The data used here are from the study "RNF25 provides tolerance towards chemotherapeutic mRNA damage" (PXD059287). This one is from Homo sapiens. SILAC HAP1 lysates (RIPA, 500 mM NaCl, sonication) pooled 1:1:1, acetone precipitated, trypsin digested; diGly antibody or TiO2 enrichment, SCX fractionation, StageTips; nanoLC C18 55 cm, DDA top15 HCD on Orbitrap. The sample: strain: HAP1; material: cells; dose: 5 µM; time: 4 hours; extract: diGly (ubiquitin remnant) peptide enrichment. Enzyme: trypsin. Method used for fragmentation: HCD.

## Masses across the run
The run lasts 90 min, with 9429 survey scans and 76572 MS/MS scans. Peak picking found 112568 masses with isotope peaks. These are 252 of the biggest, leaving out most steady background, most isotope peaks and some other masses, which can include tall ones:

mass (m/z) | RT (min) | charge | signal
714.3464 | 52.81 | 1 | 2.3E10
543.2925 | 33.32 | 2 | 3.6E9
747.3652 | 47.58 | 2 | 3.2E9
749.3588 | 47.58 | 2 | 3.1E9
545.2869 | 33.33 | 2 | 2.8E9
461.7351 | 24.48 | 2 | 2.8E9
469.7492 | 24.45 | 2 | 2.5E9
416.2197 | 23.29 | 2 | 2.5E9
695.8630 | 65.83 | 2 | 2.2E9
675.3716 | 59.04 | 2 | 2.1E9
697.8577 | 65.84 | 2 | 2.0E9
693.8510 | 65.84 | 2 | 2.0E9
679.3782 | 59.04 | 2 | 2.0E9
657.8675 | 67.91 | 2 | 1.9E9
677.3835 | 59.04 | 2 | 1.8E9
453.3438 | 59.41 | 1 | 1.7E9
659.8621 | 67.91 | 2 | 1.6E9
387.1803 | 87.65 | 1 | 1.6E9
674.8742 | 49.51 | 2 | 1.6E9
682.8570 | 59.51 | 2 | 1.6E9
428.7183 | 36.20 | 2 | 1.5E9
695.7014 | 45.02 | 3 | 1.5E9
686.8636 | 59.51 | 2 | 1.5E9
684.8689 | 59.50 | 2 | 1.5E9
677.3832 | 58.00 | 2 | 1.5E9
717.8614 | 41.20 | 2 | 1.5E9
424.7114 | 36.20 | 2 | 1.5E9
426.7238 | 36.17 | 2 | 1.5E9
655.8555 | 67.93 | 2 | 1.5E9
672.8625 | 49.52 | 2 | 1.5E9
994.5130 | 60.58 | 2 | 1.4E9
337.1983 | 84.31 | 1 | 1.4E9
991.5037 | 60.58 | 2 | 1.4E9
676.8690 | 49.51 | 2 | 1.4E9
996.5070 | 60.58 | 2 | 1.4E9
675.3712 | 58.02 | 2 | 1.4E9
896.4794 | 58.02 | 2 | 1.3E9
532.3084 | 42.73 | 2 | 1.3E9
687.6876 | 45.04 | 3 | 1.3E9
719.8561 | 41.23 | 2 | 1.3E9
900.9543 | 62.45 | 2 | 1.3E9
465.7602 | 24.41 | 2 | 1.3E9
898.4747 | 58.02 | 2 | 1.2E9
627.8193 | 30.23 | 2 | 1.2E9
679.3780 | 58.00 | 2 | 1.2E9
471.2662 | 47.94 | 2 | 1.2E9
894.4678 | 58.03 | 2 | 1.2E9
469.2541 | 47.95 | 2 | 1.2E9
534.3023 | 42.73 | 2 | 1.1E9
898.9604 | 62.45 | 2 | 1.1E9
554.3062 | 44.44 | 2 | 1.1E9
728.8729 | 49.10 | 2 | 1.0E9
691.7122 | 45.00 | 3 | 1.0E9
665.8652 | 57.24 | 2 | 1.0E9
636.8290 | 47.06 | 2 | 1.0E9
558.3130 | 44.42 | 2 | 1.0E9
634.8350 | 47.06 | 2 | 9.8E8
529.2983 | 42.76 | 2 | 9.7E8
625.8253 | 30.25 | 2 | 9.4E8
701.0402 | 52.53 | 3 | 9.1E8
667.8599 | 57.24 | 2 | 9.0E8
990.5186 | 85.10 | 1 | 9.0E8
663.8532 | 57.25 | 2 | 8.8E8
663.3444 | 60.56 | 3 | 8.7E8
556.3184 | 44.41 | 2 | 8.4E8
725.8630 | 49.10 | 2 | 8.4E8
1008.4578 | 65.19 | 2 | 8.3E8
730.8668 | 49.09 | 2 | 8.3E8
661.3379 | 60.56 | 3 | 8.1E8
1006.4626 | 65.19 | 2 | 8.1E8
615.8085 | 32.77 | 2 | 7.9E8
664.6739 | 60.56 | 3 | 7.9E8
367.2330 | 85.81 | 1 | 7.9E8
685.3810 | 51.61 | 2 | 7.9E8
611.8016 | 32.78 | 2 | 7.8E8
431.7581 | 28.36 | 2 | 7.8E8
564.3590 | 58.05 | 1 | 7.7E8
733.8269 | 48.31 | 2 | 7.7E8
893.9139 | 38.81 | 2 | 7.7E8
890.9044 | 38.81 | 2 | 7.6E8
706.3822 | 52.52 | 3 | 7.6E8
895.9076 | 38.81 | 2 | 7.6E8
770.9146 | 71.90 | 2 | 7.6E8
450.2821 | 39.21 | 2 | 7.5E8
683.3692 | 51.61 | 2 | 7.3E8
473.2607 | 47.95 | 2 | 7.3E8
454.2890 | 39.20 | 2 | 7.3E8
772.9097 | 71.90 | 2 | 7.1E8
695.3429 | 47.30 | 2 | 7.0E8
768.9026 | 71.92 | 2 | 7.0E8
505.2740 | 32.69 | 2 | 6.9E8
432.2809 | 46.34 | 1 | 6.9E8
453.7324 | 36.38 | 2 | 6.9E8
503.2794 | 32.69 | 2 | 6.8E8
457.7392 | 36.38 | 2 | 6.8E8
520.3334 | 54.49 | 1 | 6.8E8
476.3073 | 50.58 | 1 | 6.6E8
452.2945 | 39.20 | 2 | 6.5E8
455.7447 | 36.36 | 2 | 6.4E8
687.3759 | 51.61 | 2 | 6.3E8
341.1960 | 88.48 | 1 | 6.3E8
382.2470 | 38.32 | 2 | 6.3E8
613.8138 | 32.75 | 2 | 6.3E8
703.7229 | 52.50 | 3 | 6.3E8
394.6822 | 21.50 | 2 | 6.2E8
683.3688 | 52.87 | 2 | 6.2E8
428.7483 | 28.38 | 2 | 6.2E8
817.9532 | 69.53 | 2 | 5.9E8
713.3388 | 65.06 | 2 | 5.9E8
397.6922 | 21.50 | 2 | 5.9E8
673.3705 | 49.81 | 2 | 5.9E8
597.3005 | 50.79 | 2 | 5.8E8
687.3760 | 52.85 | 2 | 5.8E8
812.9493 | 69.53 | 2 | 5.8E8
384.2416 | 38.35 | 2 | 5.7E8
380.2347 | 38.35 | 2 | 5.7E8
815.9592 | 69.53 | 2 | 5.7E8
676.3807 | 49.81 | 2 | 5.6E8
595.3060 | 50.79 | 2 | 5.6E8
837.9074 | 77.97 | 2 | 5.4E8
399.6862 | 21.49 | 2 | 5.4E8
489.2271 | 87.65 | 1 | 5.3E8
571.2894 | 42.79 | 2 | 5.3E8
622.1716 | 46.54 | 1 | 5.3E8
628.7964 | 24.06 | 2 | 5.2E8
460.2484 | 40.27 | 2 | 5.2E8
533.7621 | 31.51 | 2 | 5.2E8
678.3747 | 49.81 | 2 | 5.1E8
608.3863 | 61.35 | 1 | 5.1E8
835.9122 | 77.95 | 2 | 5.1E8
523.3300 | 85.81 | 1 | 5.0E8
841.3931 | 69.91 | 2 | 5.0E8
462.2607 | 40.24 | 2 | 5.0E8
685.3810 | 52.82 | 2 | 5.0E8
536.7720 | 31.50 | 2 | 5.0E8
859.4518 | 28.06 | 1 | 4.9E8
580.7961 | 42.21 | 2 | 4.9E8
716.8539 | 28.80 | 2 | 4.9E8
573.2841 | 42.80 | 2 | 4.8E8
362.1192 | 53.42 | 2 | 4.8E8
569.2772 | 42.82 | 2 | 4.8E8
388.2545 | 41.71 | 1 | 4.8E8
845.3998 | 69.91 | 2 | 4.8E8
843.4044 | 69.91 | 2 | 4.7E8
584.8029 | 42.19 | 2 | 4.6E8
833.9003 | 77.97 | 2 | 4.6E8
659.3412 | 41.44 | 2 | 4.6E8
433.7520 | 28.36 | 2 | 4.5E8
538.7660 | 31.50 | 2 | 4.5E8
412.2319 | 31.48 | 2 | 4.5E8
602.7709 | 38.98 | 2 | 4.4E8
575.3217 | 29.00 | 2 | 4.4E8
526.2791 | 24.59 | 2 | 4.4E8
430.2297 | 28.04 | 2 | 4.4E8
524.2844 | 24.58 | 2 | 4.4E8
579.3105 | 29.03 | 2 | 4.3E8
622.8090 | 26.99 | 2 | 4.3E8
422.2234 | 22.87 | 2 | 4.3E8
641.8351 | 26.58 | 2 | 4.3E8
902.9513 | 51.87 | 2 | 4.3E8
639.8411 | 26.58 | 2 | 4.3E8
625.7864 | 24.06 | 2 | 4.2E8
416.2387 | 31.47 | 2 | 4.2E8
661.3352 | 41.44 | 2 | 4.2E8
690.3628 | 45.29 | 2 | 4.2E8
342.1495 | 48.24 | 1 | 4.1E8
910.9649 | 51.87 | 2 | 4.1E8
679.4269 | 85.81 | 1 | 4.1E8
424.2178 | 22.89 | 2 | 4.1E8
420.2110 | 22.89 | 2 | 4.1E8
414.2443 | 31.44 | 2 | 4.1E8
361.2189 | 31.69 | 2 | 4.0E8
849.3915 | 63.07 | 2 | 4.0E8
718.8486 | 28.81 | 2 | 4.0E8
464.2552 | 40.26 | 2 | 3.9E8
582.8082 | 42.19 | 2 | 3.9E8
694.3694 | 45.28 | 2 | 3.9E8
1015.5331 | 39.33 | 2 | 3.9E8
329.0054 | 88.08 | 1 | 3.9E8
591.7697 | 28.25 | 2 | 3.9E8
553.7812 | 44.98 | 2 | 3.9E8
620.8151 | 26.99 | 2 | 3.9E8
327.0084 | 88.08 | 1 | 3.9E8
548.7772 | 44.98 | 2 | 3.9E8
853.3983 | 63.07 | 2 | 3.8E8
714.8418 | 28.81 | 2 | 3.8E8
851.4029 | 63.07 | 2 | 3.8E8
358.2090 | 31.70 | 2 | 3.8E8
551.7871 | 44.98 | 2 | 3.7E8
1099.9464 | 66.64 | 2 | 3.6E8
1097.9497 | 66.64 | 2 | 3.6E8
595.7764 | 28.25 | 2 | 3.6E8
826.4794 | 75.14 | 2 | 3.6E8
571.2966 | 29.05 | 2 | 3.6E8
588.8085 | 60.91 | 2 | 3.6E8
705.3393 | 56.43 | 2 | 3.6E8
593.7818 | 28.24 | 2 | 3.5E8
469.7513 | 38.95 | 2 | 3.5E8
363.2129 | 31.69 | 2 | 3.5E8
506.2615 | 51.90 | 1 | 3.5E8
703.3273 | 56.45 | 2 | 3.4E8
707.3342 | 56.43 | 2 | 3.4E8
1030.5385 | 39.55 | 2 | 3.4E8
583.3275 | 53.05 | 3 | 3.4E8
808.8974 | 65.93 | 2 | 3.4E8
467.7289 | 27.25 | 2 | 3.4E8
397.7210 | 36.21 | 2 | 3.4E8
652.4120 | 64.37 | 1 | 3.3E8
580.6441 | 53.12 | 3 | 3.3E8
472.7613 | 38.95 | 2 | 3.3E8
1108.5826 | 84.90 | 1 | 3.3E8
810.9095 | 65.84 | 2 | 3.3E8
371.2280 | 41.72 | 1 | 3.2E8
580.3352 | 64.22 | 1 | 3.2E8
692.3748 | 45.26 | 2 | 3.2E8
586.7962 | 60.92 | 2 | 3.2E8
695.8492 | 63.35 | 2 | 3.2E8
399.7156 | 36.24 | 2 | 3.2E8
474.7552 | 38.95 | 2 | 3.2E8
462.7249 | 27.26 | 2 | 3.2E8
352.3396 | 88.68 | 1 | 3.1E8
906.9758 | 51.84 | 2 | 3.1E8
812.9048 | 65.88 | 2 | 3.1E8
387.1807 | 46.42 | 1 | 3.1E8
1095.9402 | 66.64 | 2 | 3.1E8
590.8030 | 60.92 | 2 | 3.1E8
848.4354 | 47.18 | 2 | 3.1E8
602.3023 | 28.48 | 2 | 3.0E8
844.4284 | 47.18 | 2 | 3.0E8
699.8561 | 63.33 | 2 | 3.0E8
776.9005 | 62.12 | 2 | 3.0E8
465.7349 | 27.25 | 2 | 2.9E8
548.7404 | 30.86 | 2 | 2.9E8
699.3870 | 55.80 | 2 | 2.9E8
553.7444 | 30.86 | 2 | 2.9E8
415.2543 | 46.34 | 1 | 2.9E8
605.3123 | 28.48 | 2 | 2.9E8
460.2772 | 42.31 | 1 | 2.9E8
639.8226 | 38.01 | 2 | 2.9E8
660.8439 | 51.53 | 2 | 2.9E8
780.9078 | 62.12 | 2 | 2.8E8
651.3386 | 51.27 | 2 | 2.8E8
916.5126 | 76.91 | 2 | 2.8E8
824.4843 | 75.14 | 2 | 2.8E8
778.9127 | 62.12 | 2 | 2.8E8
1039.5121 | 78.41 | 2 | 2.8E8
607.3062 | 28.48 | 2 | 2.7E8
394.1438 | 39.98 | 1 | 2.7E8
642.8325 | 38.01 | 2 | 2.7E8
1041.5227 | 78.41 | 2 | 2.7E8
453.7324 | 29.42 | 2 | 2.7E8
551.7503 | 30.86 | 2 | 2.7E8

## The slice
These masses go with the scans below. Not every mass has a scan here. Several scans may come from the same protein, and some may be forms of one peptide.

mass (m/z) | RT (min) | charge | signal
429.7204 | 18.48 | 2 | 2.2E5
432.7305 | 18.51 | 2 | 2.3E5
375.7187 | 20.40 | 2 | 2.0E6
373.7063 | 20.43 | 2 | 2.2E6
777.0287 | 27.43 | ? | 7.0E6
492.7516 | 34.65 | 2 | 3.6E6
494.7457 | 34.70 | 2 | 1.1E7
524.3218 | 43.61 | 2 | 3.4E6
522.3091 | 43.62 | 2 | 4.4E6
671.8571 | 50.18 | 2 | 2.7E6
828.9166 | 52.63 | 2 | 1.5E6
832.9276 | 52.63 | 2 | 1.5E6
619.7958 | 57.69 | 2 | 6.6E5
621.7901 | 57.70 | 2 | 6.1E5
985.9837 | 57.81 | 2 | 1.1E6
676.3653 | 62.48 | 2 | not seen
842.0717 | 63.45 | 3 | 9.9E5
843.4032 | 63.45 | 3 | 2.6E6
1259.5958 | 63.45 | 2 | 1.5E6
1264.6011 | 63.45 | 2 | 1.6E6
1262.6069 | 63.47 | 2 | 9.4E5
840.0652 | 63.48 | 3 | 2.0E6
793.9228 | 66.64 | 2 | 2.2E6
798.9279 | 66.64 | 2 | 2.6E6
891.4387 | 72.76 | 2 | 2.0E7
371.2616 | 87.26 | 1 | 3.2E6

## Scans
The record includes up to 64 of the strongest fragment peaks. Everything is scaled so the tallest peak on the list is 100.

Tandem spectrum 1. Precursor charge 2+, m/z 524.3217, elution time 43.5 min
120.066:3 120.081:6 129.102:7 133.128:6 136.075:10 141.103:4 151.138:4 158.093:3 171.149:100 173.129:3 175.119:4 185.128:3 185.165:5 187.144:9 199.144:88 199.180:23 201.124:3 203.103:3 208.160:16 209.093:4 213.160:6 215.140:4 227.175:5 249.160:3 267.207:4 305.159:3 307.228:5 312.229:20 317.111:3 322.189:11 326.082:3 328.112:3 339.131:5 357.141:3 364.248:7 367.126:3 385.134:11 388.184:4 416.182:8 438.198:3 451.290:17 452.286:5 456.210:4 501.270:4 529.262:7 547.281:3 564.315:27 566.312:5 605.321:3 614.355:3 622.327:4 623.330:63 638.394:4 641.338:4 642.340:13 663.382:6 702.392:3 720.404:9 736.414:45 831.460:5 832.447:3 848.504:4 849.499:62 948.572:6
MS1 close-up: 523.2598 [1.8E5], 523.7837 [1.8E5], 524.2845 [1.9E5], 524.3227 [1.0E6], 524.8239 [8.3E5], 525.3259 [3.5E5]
Leading candidate: VVLIGDSGVGK(+4) (confidence 99%)
Source protein: Ras-related protein Rab-11B (RAB11B, Q15907) (or a close relative)
Labelled peaks: 133.128 y1-H2O, 151.138 y1, 171.149 a2, 185.165 int VL-CO, 199.144 b2, 199.180 int LI-CO, 208.160 y2, 213.160 int VL, 227.175 int LI, 307.228 y3, 312.229 b3, 317.111 int GDSG, 364.248 y4, 566.312 y6, 605.321 y7-H2O, 623.330 y7, 736.414 y8, 849.499 y9, 948.572 y10

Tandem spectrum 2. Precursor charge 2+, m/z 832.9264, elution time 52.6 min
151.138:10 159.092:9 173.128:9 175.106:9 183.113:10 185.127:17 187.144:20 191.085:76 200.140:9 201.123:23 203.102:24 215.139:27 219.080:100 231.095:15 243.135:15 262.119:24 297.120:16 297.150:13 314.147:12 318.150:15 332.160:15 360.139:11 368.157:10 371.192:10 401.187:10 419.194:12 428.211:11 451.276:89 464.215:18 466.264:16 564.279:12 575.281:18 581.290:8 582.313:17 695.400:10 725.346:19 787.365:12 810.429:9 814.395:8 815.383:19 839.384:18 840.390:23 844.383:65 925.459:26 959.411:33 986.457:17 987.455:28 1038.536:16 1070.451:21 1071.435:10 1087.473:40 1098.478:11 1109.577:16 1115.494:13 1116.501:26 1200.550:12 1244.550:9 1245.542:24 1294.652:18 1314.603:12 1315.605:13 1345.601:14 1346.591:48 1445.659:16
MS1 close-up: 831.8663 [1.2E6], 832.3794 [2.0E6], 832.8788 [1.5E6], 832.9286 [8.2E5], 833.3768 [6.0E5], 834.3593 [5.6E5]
Leading candidate: LEQGQAIDDLMPAQK(+8) (confidence 99%)
Source protein: Creatine kinase B-type (CKB, P12277)
Labelled peaks: 215.139 a2, 243.135 b2, 371.192 b3, 428.211 b4, 451.276 y4, 582.313 y5, 695.400 y6, 810.429 y7, 925.459 y8, 1038.536 y9, 1109.577 y10, 1294.652 y12

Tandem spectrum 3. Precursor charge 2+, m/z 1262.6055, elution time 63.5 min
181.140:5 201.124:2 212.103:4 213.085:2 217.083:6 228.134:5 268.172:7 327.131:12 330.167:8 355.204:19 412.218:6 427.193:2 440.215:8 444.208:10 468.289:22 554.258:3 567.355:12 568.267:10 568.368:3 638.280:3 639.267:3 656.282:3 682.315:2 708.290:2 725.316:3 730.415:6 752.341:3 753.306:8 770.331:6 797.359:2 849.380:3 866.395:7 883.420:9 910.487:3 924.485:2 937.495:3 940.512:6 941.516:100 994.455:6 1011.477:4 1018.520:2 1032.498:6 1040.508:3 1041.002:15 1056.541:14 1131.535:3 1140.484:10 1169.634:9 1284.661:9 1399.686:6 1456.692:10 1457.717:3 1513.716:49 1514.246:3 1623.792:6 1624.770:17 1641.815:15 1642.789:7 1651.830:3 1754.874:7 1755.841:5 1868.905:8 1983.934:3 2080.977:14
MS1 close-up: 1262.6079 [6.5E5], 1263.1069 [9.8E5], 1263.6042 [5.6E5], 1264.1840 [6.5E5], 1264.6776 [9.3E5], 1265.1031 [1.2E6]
Leading candidate: TDLNPDNLQGGDDLDPNYVLSSR(+6) (confidence 99%)
Source protein: Creatine kinase B-type (CKB, P12277)
Labelled peaks: 181.140 y1, 201.124 int LS, 212.103 int NP, 213.085 int PD, 217.083 b2, 228.134 int LN, 268.172 y2, 327.131 int NPD, 330.167 b3, 355.204 y3, 440.215 int DLNP, 444.208 b4, 468.289 y4, 567.355 y5, 638.280 b6-H2O, 639.267 b6-NH3, 656.282 b6, 730.415 y6, 753.306 b7-NH3, 770.331 b7, 866.395 b8-NH3, 883.420 b8, 924.485 y8-NH3, 941.516 y8, 994.455 b9-NH3, 1011.477 b9, 1032.498 y19-NH3++, 1041.002 y19++, 1056.541 y9, 1169.634 y10, 1284.661 y11, 1399.686 y12, 1456.692 y13, 1513.716 y14, 1623.792 y15-H2O, 1624.770 y15-NH3, 1754.874 y16, 1868.905 y17, 1983.934 y18, 2080.977 y19

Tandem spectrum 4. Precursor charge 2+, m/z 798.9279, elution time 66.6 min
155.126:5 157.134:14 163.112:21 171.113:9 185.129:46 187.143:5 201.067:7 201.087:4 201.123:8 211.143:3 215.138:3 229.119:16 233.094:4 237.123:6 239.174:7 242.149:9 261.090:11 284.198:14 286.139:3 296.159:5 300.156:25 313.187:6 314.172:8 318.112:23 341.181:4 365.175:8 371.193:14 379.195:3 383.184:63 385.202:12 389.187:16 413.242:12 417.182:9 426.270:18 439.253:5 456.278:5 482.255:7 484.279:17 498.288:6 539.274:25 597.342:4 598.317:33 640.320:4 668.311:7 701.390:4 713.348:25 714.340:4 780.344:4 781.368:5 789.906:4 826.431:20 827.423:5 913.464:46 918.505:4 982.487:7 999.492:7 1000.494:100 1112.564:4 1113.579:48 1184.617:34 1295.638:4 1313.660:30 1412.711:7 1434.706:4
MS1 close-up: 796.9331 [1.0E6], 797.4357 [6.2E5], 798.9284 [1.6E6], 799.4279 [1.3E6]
Leading candidate: LAVEALSSLDGDLAGR(+10) (confidence 99%)
Source protein: Creatine kinase B-type (CKB, P12277)
Labelled peaks: 157.134 a2, 171.113 int AV, 185.129 b2, 201.087 int EA, 201.123 int LS, 229.119 int VE, 242.149 y2, 284.198 b3, 286.139 int LDG, 296.159 y3-NH3, 300.156 int AVE, 313.187 y3, 314.172 int EAL, 371.193 int AVEA, 413.242 b4, 426.270 y4, 484.279 b5, 598.317 y6, 713.348 y7, 826.431 y8, 913.464 y9, 982.487 y10-H2O, 1000.494 y10, 1113.579 y11, 1184.617 y12, 1295.638 y13-H2O, 1313.660 y13

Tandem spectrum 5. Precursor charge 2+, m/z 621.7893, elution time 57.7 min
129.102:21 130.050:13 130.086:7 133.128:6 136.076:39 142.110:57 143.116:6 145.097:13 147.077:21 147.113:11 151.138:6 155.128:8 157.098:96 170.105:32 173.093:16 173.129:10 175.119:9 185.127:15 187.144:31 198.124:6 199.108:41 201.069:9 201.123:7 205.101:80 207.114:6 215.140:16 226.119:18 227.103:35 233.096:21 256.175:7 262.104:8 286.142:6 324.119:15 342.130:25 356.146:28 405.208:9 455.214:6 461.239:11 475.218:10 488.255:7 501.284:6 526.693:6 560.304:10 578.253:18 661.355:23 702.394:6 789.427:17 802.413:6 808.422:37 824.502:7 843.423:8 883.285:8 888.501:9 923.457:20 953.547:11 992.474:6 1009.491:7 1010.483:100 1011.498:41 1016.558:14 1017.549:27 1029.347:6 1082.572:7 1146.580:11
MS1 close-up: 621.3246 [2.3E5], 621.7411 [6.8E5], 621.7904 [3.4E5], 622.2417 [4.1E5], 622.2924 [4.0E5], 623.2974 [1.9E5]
Leading candidate: TMSDFTVFER(+10) (confidence 99%)
Source protein: GATOR2 complex protein MIOS (MIOS, Q9NXC5)
Labelled peaks: 185.127 y1, 205.101 a2, 233.096 b2, 461.239 y3, 560.304 y4, 661.355 y5, 808.422 y6, 923.457 y7, 992.474 y8-H2O, 1010.483 y8

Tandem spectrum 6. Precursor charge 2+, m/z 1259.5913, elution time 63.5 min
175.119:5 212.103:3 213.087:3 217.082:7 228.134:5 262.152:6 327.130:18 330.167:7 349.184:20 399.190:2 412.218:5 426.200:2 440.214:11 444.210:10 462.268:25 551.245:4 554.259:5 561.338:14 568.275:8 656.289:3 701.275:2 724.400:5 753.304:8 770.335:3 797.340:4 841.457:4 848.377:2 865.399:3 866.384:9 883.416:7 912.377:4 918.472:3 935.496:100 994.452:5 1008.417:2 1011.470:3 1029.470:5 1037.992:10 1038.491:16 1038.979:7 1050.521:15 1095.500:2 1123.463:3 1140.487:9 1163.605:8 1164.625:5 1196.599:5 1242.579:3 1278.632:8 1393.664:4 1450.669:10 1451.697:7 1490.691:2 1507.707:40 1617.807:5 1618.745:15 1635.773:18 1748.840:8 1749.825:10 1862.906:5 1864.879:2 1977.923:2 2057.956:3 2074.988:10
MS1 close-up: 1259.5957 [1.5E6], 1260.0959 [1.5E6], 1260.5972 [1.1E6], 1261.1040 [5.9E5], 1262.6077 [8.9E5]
Relative to scan 3, the neutral mass is about 6.03 Da lighter. The peaks in common include that scan's b2, b3, b4, b6, b7, b8 and b9. Moved by the same mass: scan 3's y3 to 349.184, y4 to 462.268, y5 to 561.338, y6 to 724.400, y8 to 935.496.
Leading candidate: TDLNPDNLQGGDDLDPNYVLSSR (confidence 99%)
Source protein: Creatine kinase B-type (CKB, P12277)
Labelled peaks: 175.119 y1, 212.103 int NP, 213.087 int PD, 217.082 b2, 228.134 int LN, 262.152 y2, 327.130 int NPD, 330.167 b3, 349.184 y3, 426.200 b4-H2O, 440.214 int DLNP, 444.210 b4, 462.268 y4, 561.338 y5, 568.275 int PDNLQ, 656.289 b6, 724.400 y6, 753.304 b7-NH3, 770.335 b7, 865.399 b8-H2O, 866.384 b8-NH3, 883.416 b8, 918.472 y8-NH3, 935.496 y8, 994.452 b9-NH3, 1011.470 b9, 1029.470 y19-NH3++, 1037.992 y19++, 1038.491 y19++ M+1, 1050.521 y9, 1163.605 y10, 1278.632 y11, 1393.664 y12, 1450.669 y13, 1490.691 y14-NH3, 1507.707 y14, 1618.745 y15-NH3, 1635.773 y15, 1748.840 y16, 1862.906 y17, 1977.923 y18, 2057.956 y19-NH3, 2074.988 y19

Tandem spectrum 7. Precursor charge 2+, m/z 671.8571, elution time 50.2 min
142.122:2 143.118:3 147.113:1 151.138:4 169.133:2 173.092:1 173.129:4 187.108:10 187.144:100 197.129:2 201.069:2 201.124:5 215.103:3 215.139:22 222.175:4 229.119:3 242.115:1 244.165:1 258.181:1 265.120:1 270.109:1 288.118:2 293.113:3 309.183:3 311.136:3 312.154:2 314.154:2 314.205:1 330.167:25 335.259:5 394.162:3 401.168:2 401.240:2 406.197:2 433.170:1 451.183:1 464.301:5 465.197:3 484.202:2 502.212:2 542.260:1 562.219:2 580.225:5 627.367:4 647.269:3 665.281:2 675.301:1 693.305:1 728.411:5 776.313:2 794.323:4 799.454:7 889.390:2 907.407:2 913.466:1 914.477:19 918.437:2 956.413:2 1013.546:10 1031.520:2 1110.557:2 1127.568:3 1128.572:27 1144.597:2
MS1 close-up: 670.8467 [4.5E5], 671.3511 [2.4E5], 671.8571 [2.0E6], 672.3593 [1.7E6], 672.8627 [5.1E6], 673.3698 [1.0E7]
Leading candidate: TLDVDATYEIAK(+4) (confidence 99%)
Source protein: DNA ligase 1 (LIG1, P18858)
Labelled peaks: 151.138 y1, 173.092 int AT, 187.108 int DV-CO, 187.144 a2, 197.129 b2-H2O, 201.124 int LD-CO, 215.103 int DV, 215.139 b2, 222.175 y2, 229.119 int LD, 265.120 int TY, 270.109 int DAT-H2O, 288.118 int DAT, 293.113 int YE, 312.154 b3-H2O, 330.167 b3, 335.259 y3, 394.162 int TYE, 401.168 int DVDA, 406.197 int YEI, 451.183 int DATY, 464.301 y4, 465.197 int ATYE, 627.367 y5, 728.411 y6, 799.454 y7, 914.477 y8, 1013.546 y9, 1110.557 y10-H2O, 1128.572 y10

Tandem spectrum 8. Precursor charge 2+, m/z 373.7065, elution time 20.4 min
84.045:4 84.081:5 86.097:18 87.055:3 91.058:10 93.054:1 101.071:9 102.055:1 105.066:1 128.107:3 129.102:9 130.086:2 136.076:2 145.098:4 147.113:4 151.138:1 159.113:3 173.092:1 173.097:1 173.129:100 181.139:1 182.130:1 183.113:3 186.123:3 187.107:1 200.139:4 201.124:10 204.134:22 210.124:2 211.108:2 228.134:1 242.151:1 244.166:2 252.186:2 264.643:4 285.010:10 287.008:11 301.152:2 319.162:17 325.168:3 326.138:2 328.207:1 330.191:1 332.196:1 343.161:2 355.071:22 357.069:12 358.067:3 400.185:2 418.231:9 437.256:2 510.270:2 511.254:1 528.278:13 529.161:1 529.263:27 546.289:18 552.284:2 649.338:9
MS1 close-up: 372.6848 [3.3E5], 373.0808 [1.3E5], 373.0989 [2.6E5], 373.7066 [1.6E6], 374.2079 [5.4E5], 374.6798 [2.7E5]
Leading candidate: SIQVDGK (confidence 99%)
Source protein: Ras-related protein Rab-11B (RAB11B, Q15907) (or a close relative)
Labelled peaks: 84.045 imm. Q-NH3, 84.081 imm. K-NH3, 86.097 imm. L/I, 101.071 imm. Q, 129.102 y1-H2O, 130.086 y1-NH3, 147.113 y1, 173.129 a2, 183.113 b2-H2O, 186.123 y2-H2O, 187.107 y2-NH3, 200.139 int QV-CO, 201.124 b2, 204.134 y2, 228.134 int QV, 242.151 int IQ, 264.643 y5-H2O++, 301.152 y3-H2O, 319.162 y3, 330.191 y6++, 343.161 int QVD, 400.185 int QVDG, 418.231 y4, 528.278 y5-H2O, 529.263 y5-NH3, 546.289 y5

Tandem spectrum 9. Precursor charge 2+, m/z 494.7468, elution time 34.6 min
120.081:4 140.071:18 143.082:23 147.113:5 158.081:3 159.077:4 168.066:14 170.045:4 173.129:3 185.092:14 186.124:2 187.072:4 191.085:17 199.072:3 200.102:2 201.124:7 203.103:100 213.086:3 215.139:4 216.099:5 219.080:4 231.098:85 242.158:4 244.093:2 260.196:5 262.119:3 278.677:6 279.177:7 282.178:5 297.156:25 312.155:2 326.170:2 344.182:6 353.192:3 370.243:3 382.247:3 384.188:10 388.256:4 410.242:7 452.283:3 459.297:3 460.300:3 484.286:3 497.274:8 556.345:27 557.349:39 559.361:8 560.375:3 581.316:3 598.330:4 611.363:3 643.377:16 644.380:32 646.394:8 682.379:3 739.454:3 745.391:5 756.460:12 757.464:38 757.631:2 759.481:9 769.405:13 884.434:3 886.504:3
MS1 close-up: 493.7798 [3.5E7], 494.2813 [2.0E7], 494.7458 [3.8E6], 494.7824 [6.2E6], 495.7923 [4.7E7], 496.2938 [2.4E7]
Leading candidate: NEFNLESK(+8) (confidence 45%)
Source protein: Ras-related protein Rab-11B (RAB11B, Q15907) (or a close relative), if the peptide is right
Labelled peaks: 120.081 imm. F, 216.099 a2, 242.158 y2, 244.093 b2, 353.192 y3-H2O, 484.286 y4, 598.330 y5, 745.391 y6

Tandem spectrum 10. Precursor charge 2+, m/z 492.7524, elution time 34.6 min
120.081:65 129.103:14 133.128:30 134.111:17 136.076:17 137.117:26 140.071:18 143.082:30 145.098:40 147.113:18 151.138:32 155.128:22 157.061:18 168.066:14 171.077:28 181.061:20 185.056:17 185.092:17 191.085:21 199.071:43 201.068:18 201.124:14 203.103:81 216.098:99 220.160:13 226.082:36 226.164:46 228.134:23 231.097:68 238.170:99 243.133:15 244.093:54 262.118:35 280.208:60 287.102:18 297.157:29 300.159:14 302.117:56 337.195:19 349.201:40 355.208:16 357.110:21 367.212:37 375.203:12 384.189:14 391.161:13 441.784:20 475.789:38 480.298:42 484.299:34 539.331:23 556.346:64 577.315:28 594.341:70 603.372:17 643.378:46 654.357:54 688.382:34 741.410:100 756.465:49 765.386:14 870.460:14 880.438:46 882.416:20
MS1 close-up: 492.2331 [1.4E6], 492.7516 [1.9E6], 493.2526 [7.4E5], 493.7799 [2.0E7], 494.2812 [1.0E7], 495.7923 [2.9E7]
Leading candidate: NEFNLESK(+4) (confidence 99%)
Source protein: Ras-related protein Rab-11B (RAB11B, Q15907) (or a close relative)
Labelled peaks: 120.081 imm. F, 133.128 y1-H2O, 134.111 y1-NH3, 151.138 y1, 216.098 a2, 220.160 y2-H2O, 226.082 b2-H2O, 238.170 y2, 244.093 b2, 349.201 y3-H2O, 367.212 y3, 375.203 int FNL, 391.161 b3, 480.298 y4, 577.315 y5-NH3, 594.341 y5, 741.410 y6, 870.460 y7

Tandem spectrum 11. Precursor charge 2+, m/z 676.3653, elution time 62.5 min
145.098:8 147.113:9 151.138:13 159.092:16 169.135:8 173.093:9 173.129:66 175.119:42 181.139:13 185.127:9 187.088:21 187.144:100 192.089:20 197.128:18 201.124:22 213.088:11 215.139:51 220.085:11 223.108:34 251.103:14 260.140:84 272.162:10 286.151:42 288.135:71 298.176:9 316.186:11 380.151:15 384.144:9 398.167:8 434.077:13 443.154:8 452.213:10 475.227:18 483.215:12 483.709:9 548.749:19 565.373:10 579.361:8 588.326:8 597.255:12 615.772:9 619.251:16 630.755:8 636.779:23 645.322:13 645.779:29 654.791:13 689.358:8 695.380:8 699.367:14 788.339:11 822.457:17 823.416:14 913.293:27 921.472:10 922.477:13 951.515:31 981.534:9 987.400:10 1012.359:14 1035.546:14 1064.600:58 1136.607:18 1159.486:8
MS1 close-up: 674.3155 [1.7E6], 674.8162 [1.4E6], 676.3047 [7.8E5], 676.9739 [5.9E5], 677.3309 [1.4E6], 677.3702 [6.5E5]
Leading candidate: TWLEEQGMILK(+4) (confidence 99%)
Source protein: DNA ligase 1 (LIG1, P18858)
Labelled peaks: 151.138 y1, 159.092 imm. W, 260.140 a2, 288.135 b2, 565.373 y5, 951.515 y8, 1064.600 y9

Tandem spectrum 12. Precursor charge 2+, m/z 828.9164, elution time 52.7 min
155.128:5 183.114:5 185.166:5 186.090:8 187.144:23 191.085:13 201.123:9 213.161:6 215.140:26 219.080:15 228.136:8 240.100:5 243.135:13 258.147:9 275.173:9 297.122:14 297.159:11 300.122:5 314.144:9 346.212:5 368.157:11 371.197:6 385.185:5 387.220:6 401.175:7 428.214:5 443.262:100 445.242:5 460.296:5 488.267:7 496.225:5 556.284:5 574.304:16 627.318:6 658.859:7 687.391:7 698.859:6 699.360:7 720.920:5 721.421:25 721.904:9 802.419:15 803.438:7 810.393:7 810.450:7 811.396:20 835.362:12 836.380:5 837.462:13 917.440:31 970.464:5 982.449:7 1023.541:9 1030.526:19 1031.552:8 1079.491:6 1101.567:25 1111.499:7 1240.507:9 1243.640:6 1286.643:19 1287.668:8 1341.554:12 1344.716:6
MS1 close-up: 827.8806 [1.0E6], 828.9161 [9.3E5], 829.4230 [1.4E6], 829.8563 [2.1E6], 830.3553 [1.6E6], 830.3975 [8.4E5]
Against scan 2, the neutral mass is about 8.02 Da lighter. Shared peaks include that scan's b2, b3 and b4. Moved by the same mass: scan 2's y4 to 443.262, y5 to 574.304, y6 to 687.391, y7 to 802.419, y8 to 917.440.
Leading candidate: LEQGQAIDDLMPAQK (confidence 99%)
Source protein: Creatine kinase B-type (CKB, P12277)
Labelled peaks: 186.090 int QG, 215.140 a2, 243.135 b2, 258.147 y2-NH3, 275.173 y2, 297.159 int PAQ, 346.212 y3, 371.197 b3, 385.185 int QGQA, 428.214 b4, 443.262 y4, 556.284 b5, 574.304 y5, 627.318 b6, 687.391 y6, 698.859 y13-H2O++, 699.360 y13-H2O++ M+1, 802.419 y7, 917.440 y8, 970.464 b9, 1030.526 y9, 1101.567 y10, 1286.643 y12

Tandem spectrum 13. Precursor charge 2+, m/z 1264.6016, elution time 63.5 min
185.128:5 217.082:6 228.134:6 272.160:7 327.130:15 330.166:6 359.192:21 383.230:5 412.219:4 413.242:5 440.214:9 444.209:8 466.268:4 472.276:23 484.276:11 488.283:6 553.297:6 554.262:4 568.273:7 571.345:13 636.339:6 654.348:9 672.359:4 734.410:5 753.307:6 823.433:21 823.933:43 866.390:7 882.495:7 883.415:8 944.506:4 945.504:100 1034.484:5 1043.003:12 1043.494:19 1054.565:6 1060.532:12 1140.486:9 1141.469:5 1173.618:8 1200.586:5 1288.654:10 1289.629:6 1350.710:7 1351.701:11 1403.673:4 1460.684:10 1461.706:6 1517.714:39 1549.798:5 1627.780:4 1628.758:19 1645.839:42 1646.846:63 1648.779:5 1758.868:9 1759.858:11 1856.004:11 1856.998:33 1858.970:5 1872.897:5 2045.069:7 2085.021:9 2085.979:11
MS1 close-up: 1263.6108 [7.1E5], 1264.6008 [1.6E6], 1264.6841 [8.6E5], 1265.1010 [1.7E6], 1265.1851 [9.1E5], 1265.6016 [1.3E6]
Compared with scan 6, this peptide measures about 10.02 Da heavier. Recurring here: that scan's b2, b3, b4 and b8. Shifted by that mass: scan 6's y5 to 571.345, y6 to 734.410, y8 to 945.504, y9 to 1060.532, y10 to 1173.618.
Leading candidate: TDLNPDNLQGGDDLDPNYVLSSR(+10) (confidence 99%)
Source protein: Creatine kinase B-type (CKB, P12277)
Labelled peaks: 185.128 y1, 217.082 b2, 228.134 int LN, 272.160 y2, 327.130 int NPD, 330.166 b3, 359.192 y3, 440.214 int DLNP, 444.209 b4, 472.276 y4, 568.273 int PDNLQ, 571.345 y5, 734.410 y6, 753.307 b7-NH3, 866.390 b8-NH3, 883.415 b8, 945.504 y8, 1034.484 y19-NH3++, 1043.003 y19++, 1060.532 y9, 1173.618 y10, 1288.654 y11, 1403.673 y12, 1460.684 y13, 1517.714 y14, 1628.758 y15-NH3, 1758.868 y16, 1759.858 y16 M+1, 1872.897 y17

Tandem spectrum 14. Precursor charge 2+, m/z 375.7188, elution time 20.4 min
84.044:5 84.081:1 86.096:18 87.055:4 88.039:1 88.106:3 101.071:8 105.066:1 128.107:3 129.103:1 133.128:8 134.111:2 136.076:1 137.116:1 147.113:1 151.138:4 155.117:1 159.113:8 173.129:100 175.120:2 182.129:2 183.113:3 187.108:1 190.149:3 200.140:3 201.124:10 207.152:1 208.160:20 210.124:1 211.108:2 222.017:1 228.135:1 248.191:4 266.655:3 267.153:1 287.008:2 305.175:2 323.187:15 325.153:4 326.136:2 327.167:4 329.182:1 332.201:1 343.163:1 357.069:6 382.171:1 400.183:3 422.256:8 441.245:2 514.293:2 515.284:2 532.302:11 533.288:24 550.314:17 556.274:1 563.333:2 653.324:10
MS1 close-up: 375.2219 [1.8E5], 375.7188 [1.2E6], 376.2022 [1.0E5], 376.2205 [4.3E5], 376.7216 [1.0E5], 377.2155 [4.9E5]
Against scan 8, the neutral mass is about 4.02 Da heavier. Recurring here: scan 8's b2. Shifted by that mass: that scan's y1 to 151.138, y2 to 208.160, y3 to 323.187, y4 to 422.256, y5 to 550.314.
Leading candidate: SIQVDGK(+4) (confidence 99%)
Source protein: Ras-related protein Rab-11B (RAB11B, Q15907) (or a close relative)
Labelled peaks: 84.044 imm. Q-NH3, 86.096 imm. L/I, 88.039 imm. D, 101.071 imm. Q, 133.128 y1-H2O, 134.111 y1-NH3, 151.138 y1, 173.129 a2, 183.113 b2-H2O, 190.149 y2-H2O, 200.140 int QV-CO, 201.124 b2, 208.160 y2, 228.135 int QV, 266.655 y5-H2O++, 305.175 y3-H2O, 323.187 y3, 329.182 b3, 332.201 y6++, 343.163 int QVD, 400.183 int QVDG, 422.256 y4, 532.302 y5-H2O, 533.288 y5-NH3, 550.314 y5

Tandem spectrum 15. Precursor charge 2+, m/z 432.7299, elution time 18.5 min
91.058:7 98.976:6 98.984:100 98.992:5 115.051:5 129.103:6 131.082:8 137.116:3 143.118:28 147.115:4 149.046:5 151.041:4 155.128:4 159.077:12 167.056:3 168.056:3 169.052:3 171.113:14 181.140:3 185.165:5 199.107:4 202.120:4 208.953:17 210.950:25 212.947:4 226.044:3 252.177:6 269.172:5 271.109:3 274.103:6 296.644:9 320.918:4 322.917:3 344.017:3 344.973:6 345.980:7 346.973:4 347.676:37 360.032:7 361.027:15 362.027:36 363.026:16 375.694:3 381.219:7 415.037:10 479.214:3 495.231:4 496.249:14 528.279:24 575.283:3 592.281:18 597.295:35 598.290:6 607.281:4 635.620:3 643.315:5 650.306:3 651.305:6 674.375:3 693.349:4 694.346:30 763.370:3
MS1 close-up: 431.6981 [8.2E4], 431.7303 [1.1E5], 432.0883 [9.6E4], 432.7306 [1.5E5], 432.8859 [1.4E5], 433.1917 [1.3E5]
Leading candidate: AVPTDEAR(+6) (confidence 99%)
Source protein: Ras-related protein Rab-11B (RAB11B, Q15907) (or a close relative)
Labelled peaks: 143.118 a2, 171.113 b2, 181.140 y1, 252.177 y2, 347.676 y6++, 381.219 y3, 479.214 y4-NH3, 496.249 y4, 597.295 y5, 694.346 y6

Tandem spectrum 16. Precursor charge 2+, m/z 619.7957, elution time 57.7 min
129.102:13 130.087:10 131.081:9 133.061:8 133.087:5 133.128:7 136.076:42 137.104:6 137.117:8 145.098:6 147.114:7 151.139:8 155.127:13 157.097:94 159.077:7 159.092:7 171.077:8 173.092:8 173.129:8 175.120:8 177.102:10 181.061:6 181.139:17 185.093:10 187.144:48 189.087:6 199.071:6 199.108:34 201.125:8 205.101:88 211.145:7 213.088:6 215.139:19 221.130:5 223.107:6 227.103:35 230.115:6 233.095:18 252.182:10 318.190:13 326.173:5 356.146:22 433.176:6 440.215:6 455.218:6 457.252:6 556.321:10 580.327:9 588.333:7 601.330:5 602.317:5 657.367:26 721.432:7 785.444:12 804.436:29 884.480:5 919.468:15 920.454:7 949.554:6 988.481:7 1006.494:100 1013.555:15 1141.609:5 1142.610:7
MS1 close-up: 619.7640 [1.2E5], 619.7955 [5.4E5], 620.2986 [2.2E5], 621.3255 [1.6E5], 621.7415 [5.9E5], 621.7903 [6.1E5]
Against scan 5, this peptide measures about 3.99 Da lighter. The peaks in common include scan 5's b2. Moved by the same mass: scan 5's y1 to 181.139, y3 to 457.252, y4 to 556.321, y5 to 657.367, y6 to 804.436.
Leading candidate: TMSDFTVFER(+6) (confidence 99%)
Source protein: GATOR2 complex protein MIOS (MIOS, Q9NXC5)
Labelled peaks: 181.139 y1, 205.101 a2, 233.095 b2, 457.252 y3, 556.321 y4, 657.367 y5, 804.436 y6, 919.468 y7, 988.481 y8-H2O, 1006.494 y8

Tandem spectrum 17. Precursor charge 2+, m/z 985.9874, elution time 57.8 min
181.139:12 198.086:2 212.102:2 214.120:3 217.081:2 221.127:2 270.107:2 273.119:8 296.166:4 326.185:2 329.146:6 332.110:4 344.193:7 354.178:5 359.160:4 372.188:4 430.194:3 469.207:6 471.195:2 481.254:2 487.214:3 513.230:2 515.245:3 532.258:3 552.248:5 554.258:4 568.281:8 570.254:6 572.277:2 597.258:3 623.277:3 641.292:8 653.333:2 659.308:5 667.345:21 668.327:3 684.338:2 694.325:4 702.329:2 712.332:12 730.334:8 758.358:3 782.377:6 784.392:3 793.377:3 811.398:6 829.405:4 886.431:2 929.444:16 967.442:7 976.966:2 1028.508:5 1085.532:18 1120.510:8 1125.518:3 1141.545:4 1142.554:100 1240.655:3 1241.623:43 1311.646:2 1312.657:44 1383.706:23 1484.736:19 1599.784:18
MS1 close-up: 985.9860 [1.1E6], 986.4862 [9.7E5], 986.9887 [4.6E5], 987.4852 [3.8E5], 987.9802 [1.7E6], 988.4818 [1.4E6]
Leading candidate: GTGGVDTAAVGGVFDVSNADR(+6) (confidence 90%)
Source protein: Creatine kinase B-type (CKB, P12277)
Labelled peaks: 181.139 y1, 198.086 b3-H2O, 214.120 int GGV, 217.081 int DT, 273.119 b4, 296.166 y2, 329.146 int GGVD, 344.193 a5, 354.178 b5-H2O, 372.188 b5, 469.207 b6-H2O, 481.254 y4, 487.214 b6, 568.281 y5, 570.254 b7-H2O, 641.292 b8-H2O, 659.308 b8, 667.345 y6, 712.332 b9-H2O, 730.334 b9, 782.377 y7, 811.398 b10-H2O, 829.405 b10, 886.431 b11, 929.444 y8, 976.966 parent-H2O++, 1028.508 y9, 1085.532 y10, 1125.518 y11-NH3, 1142.554 y11, 1241.623 y12, 1312.657 y13, 1383.706 y14, 1484.736 y15, 1599.784 y16

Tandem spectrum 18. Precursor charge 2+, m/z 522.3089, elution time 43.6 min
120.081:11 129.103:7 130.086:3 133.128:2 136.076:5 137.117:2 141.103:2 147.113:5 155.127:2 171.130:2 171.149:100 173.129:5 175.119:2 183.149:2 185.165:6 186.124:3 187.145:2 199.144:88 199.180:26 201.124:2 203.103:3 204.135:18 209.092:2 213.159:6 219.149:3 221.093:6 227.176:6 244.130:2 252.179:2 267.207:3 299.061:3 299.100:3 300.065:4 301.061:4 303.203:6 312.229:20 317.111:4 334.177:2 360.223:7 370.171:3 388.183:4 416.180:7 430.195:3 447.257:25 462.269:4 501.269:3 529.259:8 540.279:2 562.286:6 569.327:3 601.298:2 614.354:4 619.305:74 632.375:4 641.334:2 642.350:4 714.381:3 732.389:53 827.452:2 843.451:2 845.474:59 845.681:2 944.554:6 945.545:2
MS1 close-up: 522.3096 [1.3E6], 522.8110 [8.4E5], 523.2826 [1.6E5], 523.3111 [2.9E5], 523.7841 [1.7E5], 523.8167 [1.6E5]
Compared with scan 1, the neutral mass is about 4.03 Da lighter. The peaks in common include scan 1's b2 and b3. Shifted by that mass: scan 1's y1 to 147.113, y2 to 204.135, y3 to 303.203, y4 to 360.223, y6 to 562.286.
Leading candidate: VVLIGDSGVGK (confidence 99%)
Source protein: Ras-related protein Rab-11B (RAB11B, Q15907) (or a close relative)
Labelled peaks: 129.103 y1-H2O, 130.086 y1-NH3, 147.113 y1, 171.149 a2, 185.165 int VL-CO, 186.124 y2-H2O, 199.144 b2, 199.180 int LI-CO, 204.135 y2, 213.159 int VL, 227.176 int LI, 244.130 int SGV, 303.203 y3, 312.229 b3, 317.111 int GDSG, 360.223 y4, 447.257 y5, 562.286 y6, 601.298 y7-H2O, 619.305 y7, 714.381 y8-H2O, 732.389 y8, 845.474 y9

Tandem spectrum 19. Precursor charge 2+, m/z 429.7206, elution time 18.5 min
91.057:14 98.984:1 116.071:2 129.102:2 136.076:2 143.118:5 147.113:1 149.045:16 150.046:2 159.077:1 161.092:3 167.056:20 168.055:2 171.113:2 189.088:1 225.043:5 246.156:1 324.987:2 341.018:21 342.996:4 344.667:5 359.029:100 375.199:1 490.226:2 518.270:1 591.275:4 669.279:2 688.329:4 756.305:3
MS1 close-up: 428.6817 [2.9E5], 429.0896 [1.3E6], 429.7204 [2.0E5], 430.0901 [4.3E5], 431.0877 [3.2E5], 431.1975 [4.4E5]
Relative to scan 15, the neutral mass is about 6.02 Da lighter. Shared peaks include that scan's b2. Moved by the same mass: scan 15's y2 to 246.156, y3 to 375.199, y4 to 490.226, y5 to 591.275, y6 to 688.329.
Leading candidate: AVPTDEAR (confidence 90%)
Source protein: Ras-related protein Rab-11B (RAB11B, Q15907) (or a close relative)
Labelled peaks: 143.118 a2, 171.113 b2, 246.156 y2, 344.667 y6++, 375.199 y3, 490.226 y4, 591.275 y5, 688.329 y6

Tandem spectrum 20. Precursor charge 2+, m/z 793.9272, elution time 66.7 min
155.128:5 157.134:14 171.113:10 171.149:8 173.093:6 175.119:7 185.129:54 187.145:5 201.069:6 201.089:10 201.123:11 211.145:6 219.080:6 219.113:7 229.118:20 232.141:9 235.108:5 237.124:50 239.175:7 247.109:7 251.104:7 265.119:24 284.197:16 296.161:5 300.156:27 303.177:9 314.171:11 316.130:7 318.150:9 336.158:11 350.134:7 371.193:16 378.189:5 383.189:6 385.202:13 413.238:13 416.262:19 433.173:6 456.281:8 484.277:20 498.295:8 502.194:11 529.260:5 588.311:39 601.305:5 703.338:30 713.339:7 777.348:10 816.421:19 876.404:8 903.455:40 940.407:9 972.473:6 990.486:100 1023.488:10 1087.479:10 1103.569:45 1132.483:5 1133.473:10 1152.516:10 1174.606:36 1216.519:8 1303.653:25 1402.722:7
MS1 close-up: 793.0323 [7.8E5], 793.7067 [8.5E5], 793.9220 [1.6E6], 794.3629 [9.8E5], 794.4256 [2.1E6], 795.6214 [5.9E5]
Compared with scan 4, the neutral mass is about 10.00 Da lighter. Recurring here: scan 4's b2, b3, b4 and b5. Shifted by that mass: that scan's y2 to 232.141, y3 to 303.177, y4 to 416.262, y6 to 588.311, y7 to 703.338.
Leading candidate: LAVEALSSLDGDLAGR (confidence 99%)
Source protein: Creatine kinase B-type (CKB, P12277)
Labelled peaks: 157.134 a2, 171.113 int AV, 173.093 int EA-CO, 175.119 y1, 185.129 b2, 201.089 int EA, 201.123 int LS, 229.118 int VE, 232.141 y2, 284.197 b3, 296.161 int EAL-H2O, 300.156 int AVE, 303.177 y3, 314.171 int EAL, 371.193 int AVEA, 413.238 b4, 416.262 y4, 456.281 a5, 484.277 b5, 588.311 y6, 703.338 y7, 816.421 y8, 903.455 y9, 972.473 y10-H2O, 990.486 y10, 1103.569 y11, 1174.606 y12, 1303.653 y13, 1402.722 y14

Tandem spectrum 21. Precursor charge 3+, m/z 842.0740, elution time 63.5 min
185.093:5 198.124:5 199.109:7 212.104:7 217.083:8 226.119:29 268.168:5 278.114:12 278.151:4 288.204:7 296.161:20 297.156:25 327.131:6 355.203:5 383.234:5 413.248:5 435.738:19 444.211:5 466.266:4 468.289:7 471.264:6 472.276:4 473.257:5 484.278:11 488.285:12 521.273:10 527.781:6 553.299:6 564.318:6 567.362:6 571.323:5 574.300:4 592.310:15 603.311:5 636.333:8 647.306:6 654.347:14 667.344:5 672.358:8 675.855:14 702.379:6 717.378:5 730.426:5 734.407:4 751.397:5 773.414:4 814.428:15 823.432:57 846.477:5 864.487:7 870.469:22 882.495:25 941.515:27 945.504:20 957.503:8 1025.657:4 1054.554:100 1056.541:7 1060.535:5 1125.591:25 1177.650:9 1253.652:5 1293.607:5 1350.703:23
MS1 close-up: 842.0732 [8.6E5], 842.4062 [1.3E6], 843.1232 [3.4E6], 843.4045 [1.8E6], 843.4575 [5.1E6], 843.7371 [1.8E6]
The same neutral mass as scan 3, at another charge and at about the same time. Recurring here: scan 3's b4, y2, y3, y4, y5, y6, y8 and y9.
Leading candidate: TDLNPDNLQGGDDLDPNYVLSSR(+6) (confidence 90%)
Source protein: Creatine kinase B-type (CKB, P12277)
Labelled peaks: 217.083 b2, 268.168 y2, 355.203 y3, 444.211 b4, 468.289 y4, 471.264 y8++, 567.362 y5, 730.426 y6, 941.515 y8, 1056.541 y9

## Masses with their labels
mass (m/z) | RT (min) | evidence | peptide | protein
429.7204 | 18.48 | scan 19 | AVPTDEAR | RAB11B (or a close relative)
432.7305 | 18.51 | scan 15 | AVPTDEAR(+6) | RAB11B (or a close relative)
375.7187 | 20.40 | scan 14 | SIQVDGK(+4) | RAB11B (or a close relative)
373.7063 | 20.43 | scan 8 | SIQVDGK | RAB11B (or a close relative)
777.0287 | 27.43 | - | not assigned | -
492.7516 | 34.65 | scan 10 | NEFNLESK(+4) | RAB11B (or a close relative)
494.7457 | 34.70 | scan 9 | NEFNLESK(+8) (only a guess) | RAB11B (or a close relative), if the peptide is right
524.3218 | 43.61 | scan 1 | VVLIGDSGVGK(+4) | RAB11B (or a close relative)
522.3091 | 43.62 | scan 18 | VVLIGDSGVGK | RAB11B (or a close relative)
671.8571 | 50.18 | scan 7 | TLDVDATYEIAK(+4) | LIG1
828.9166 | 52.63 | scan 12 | LEQGQAIDDLMPAQK | CKB
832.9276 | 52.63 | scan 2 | LEQGQAIDDLMPAQK(+8) | CKB
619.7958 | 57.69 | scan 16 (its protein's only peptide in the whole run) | TMSDFTVFER(+6) | MIOS (rests on one peptide)
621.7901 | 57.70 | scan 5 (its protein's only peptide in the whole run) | TMSDFTVFER(+10) | MIOS (rests on one peptide)
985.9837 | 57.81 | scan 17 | GTGGVDTAAVGGVFDVSNADR(+6) | CKB
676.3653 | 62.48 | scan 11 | TWLEEQGMILK(+4) | LIG1
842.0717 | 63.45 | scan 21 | TDLNPDNLQGGDDLDPNYVLSSR(+6) | CKB
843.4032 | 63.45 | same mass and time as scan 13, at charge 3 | TDLNPDNLQGGDDLDPNYVLSSR(+10) | CKB
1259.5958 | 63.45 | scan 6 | TDLNPDNLQGGDDLDPNYVLSSR | CKB
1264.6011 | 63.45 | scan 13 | TDLNPDNLQGGDDLDPNYVLSSR(+10) | CKB
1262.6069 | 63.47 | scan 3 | TDLNPDNLQGGDDLDPNYVLSSR(+6) | CKB
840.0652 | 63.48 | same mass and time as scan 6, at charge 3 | TDLNPDNLQGGDDLDPNYVLSSR | CKB
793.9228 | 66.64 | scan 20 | LAVEALSSLDGDLAGR | CKB
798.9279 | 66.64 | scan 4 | LAVEALSSLDGDLAGR(+10) | CKB
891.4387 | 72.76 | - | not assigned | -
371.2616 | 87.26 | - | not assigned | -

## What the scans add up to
- Scans 1, 8, 10, 14, 15, 18 and 19: 4 peptides of Ras-related protein Rab-11B (RAB11B, Q15907). These scans cover residues 14-24, 34-41, 52-58 and 133-140 of its 218 residues. Each could also come from a close relative. Scan 9 may belong here too.
- Scans 2, 3, 4, 6, 12, 13, 17, 20 and 21: 4 peptides of Creatine kinase B-type (CKB, P12277). These scans cover residues 108-130, 157-172, 321-341 and 367-381 of its 381 residues.
- Scans 7 and 11: 2 peptides of DNA ligase 1 (LIG1, P18858). These scans cover residues 494-504 and 726-737 of its 919 residues.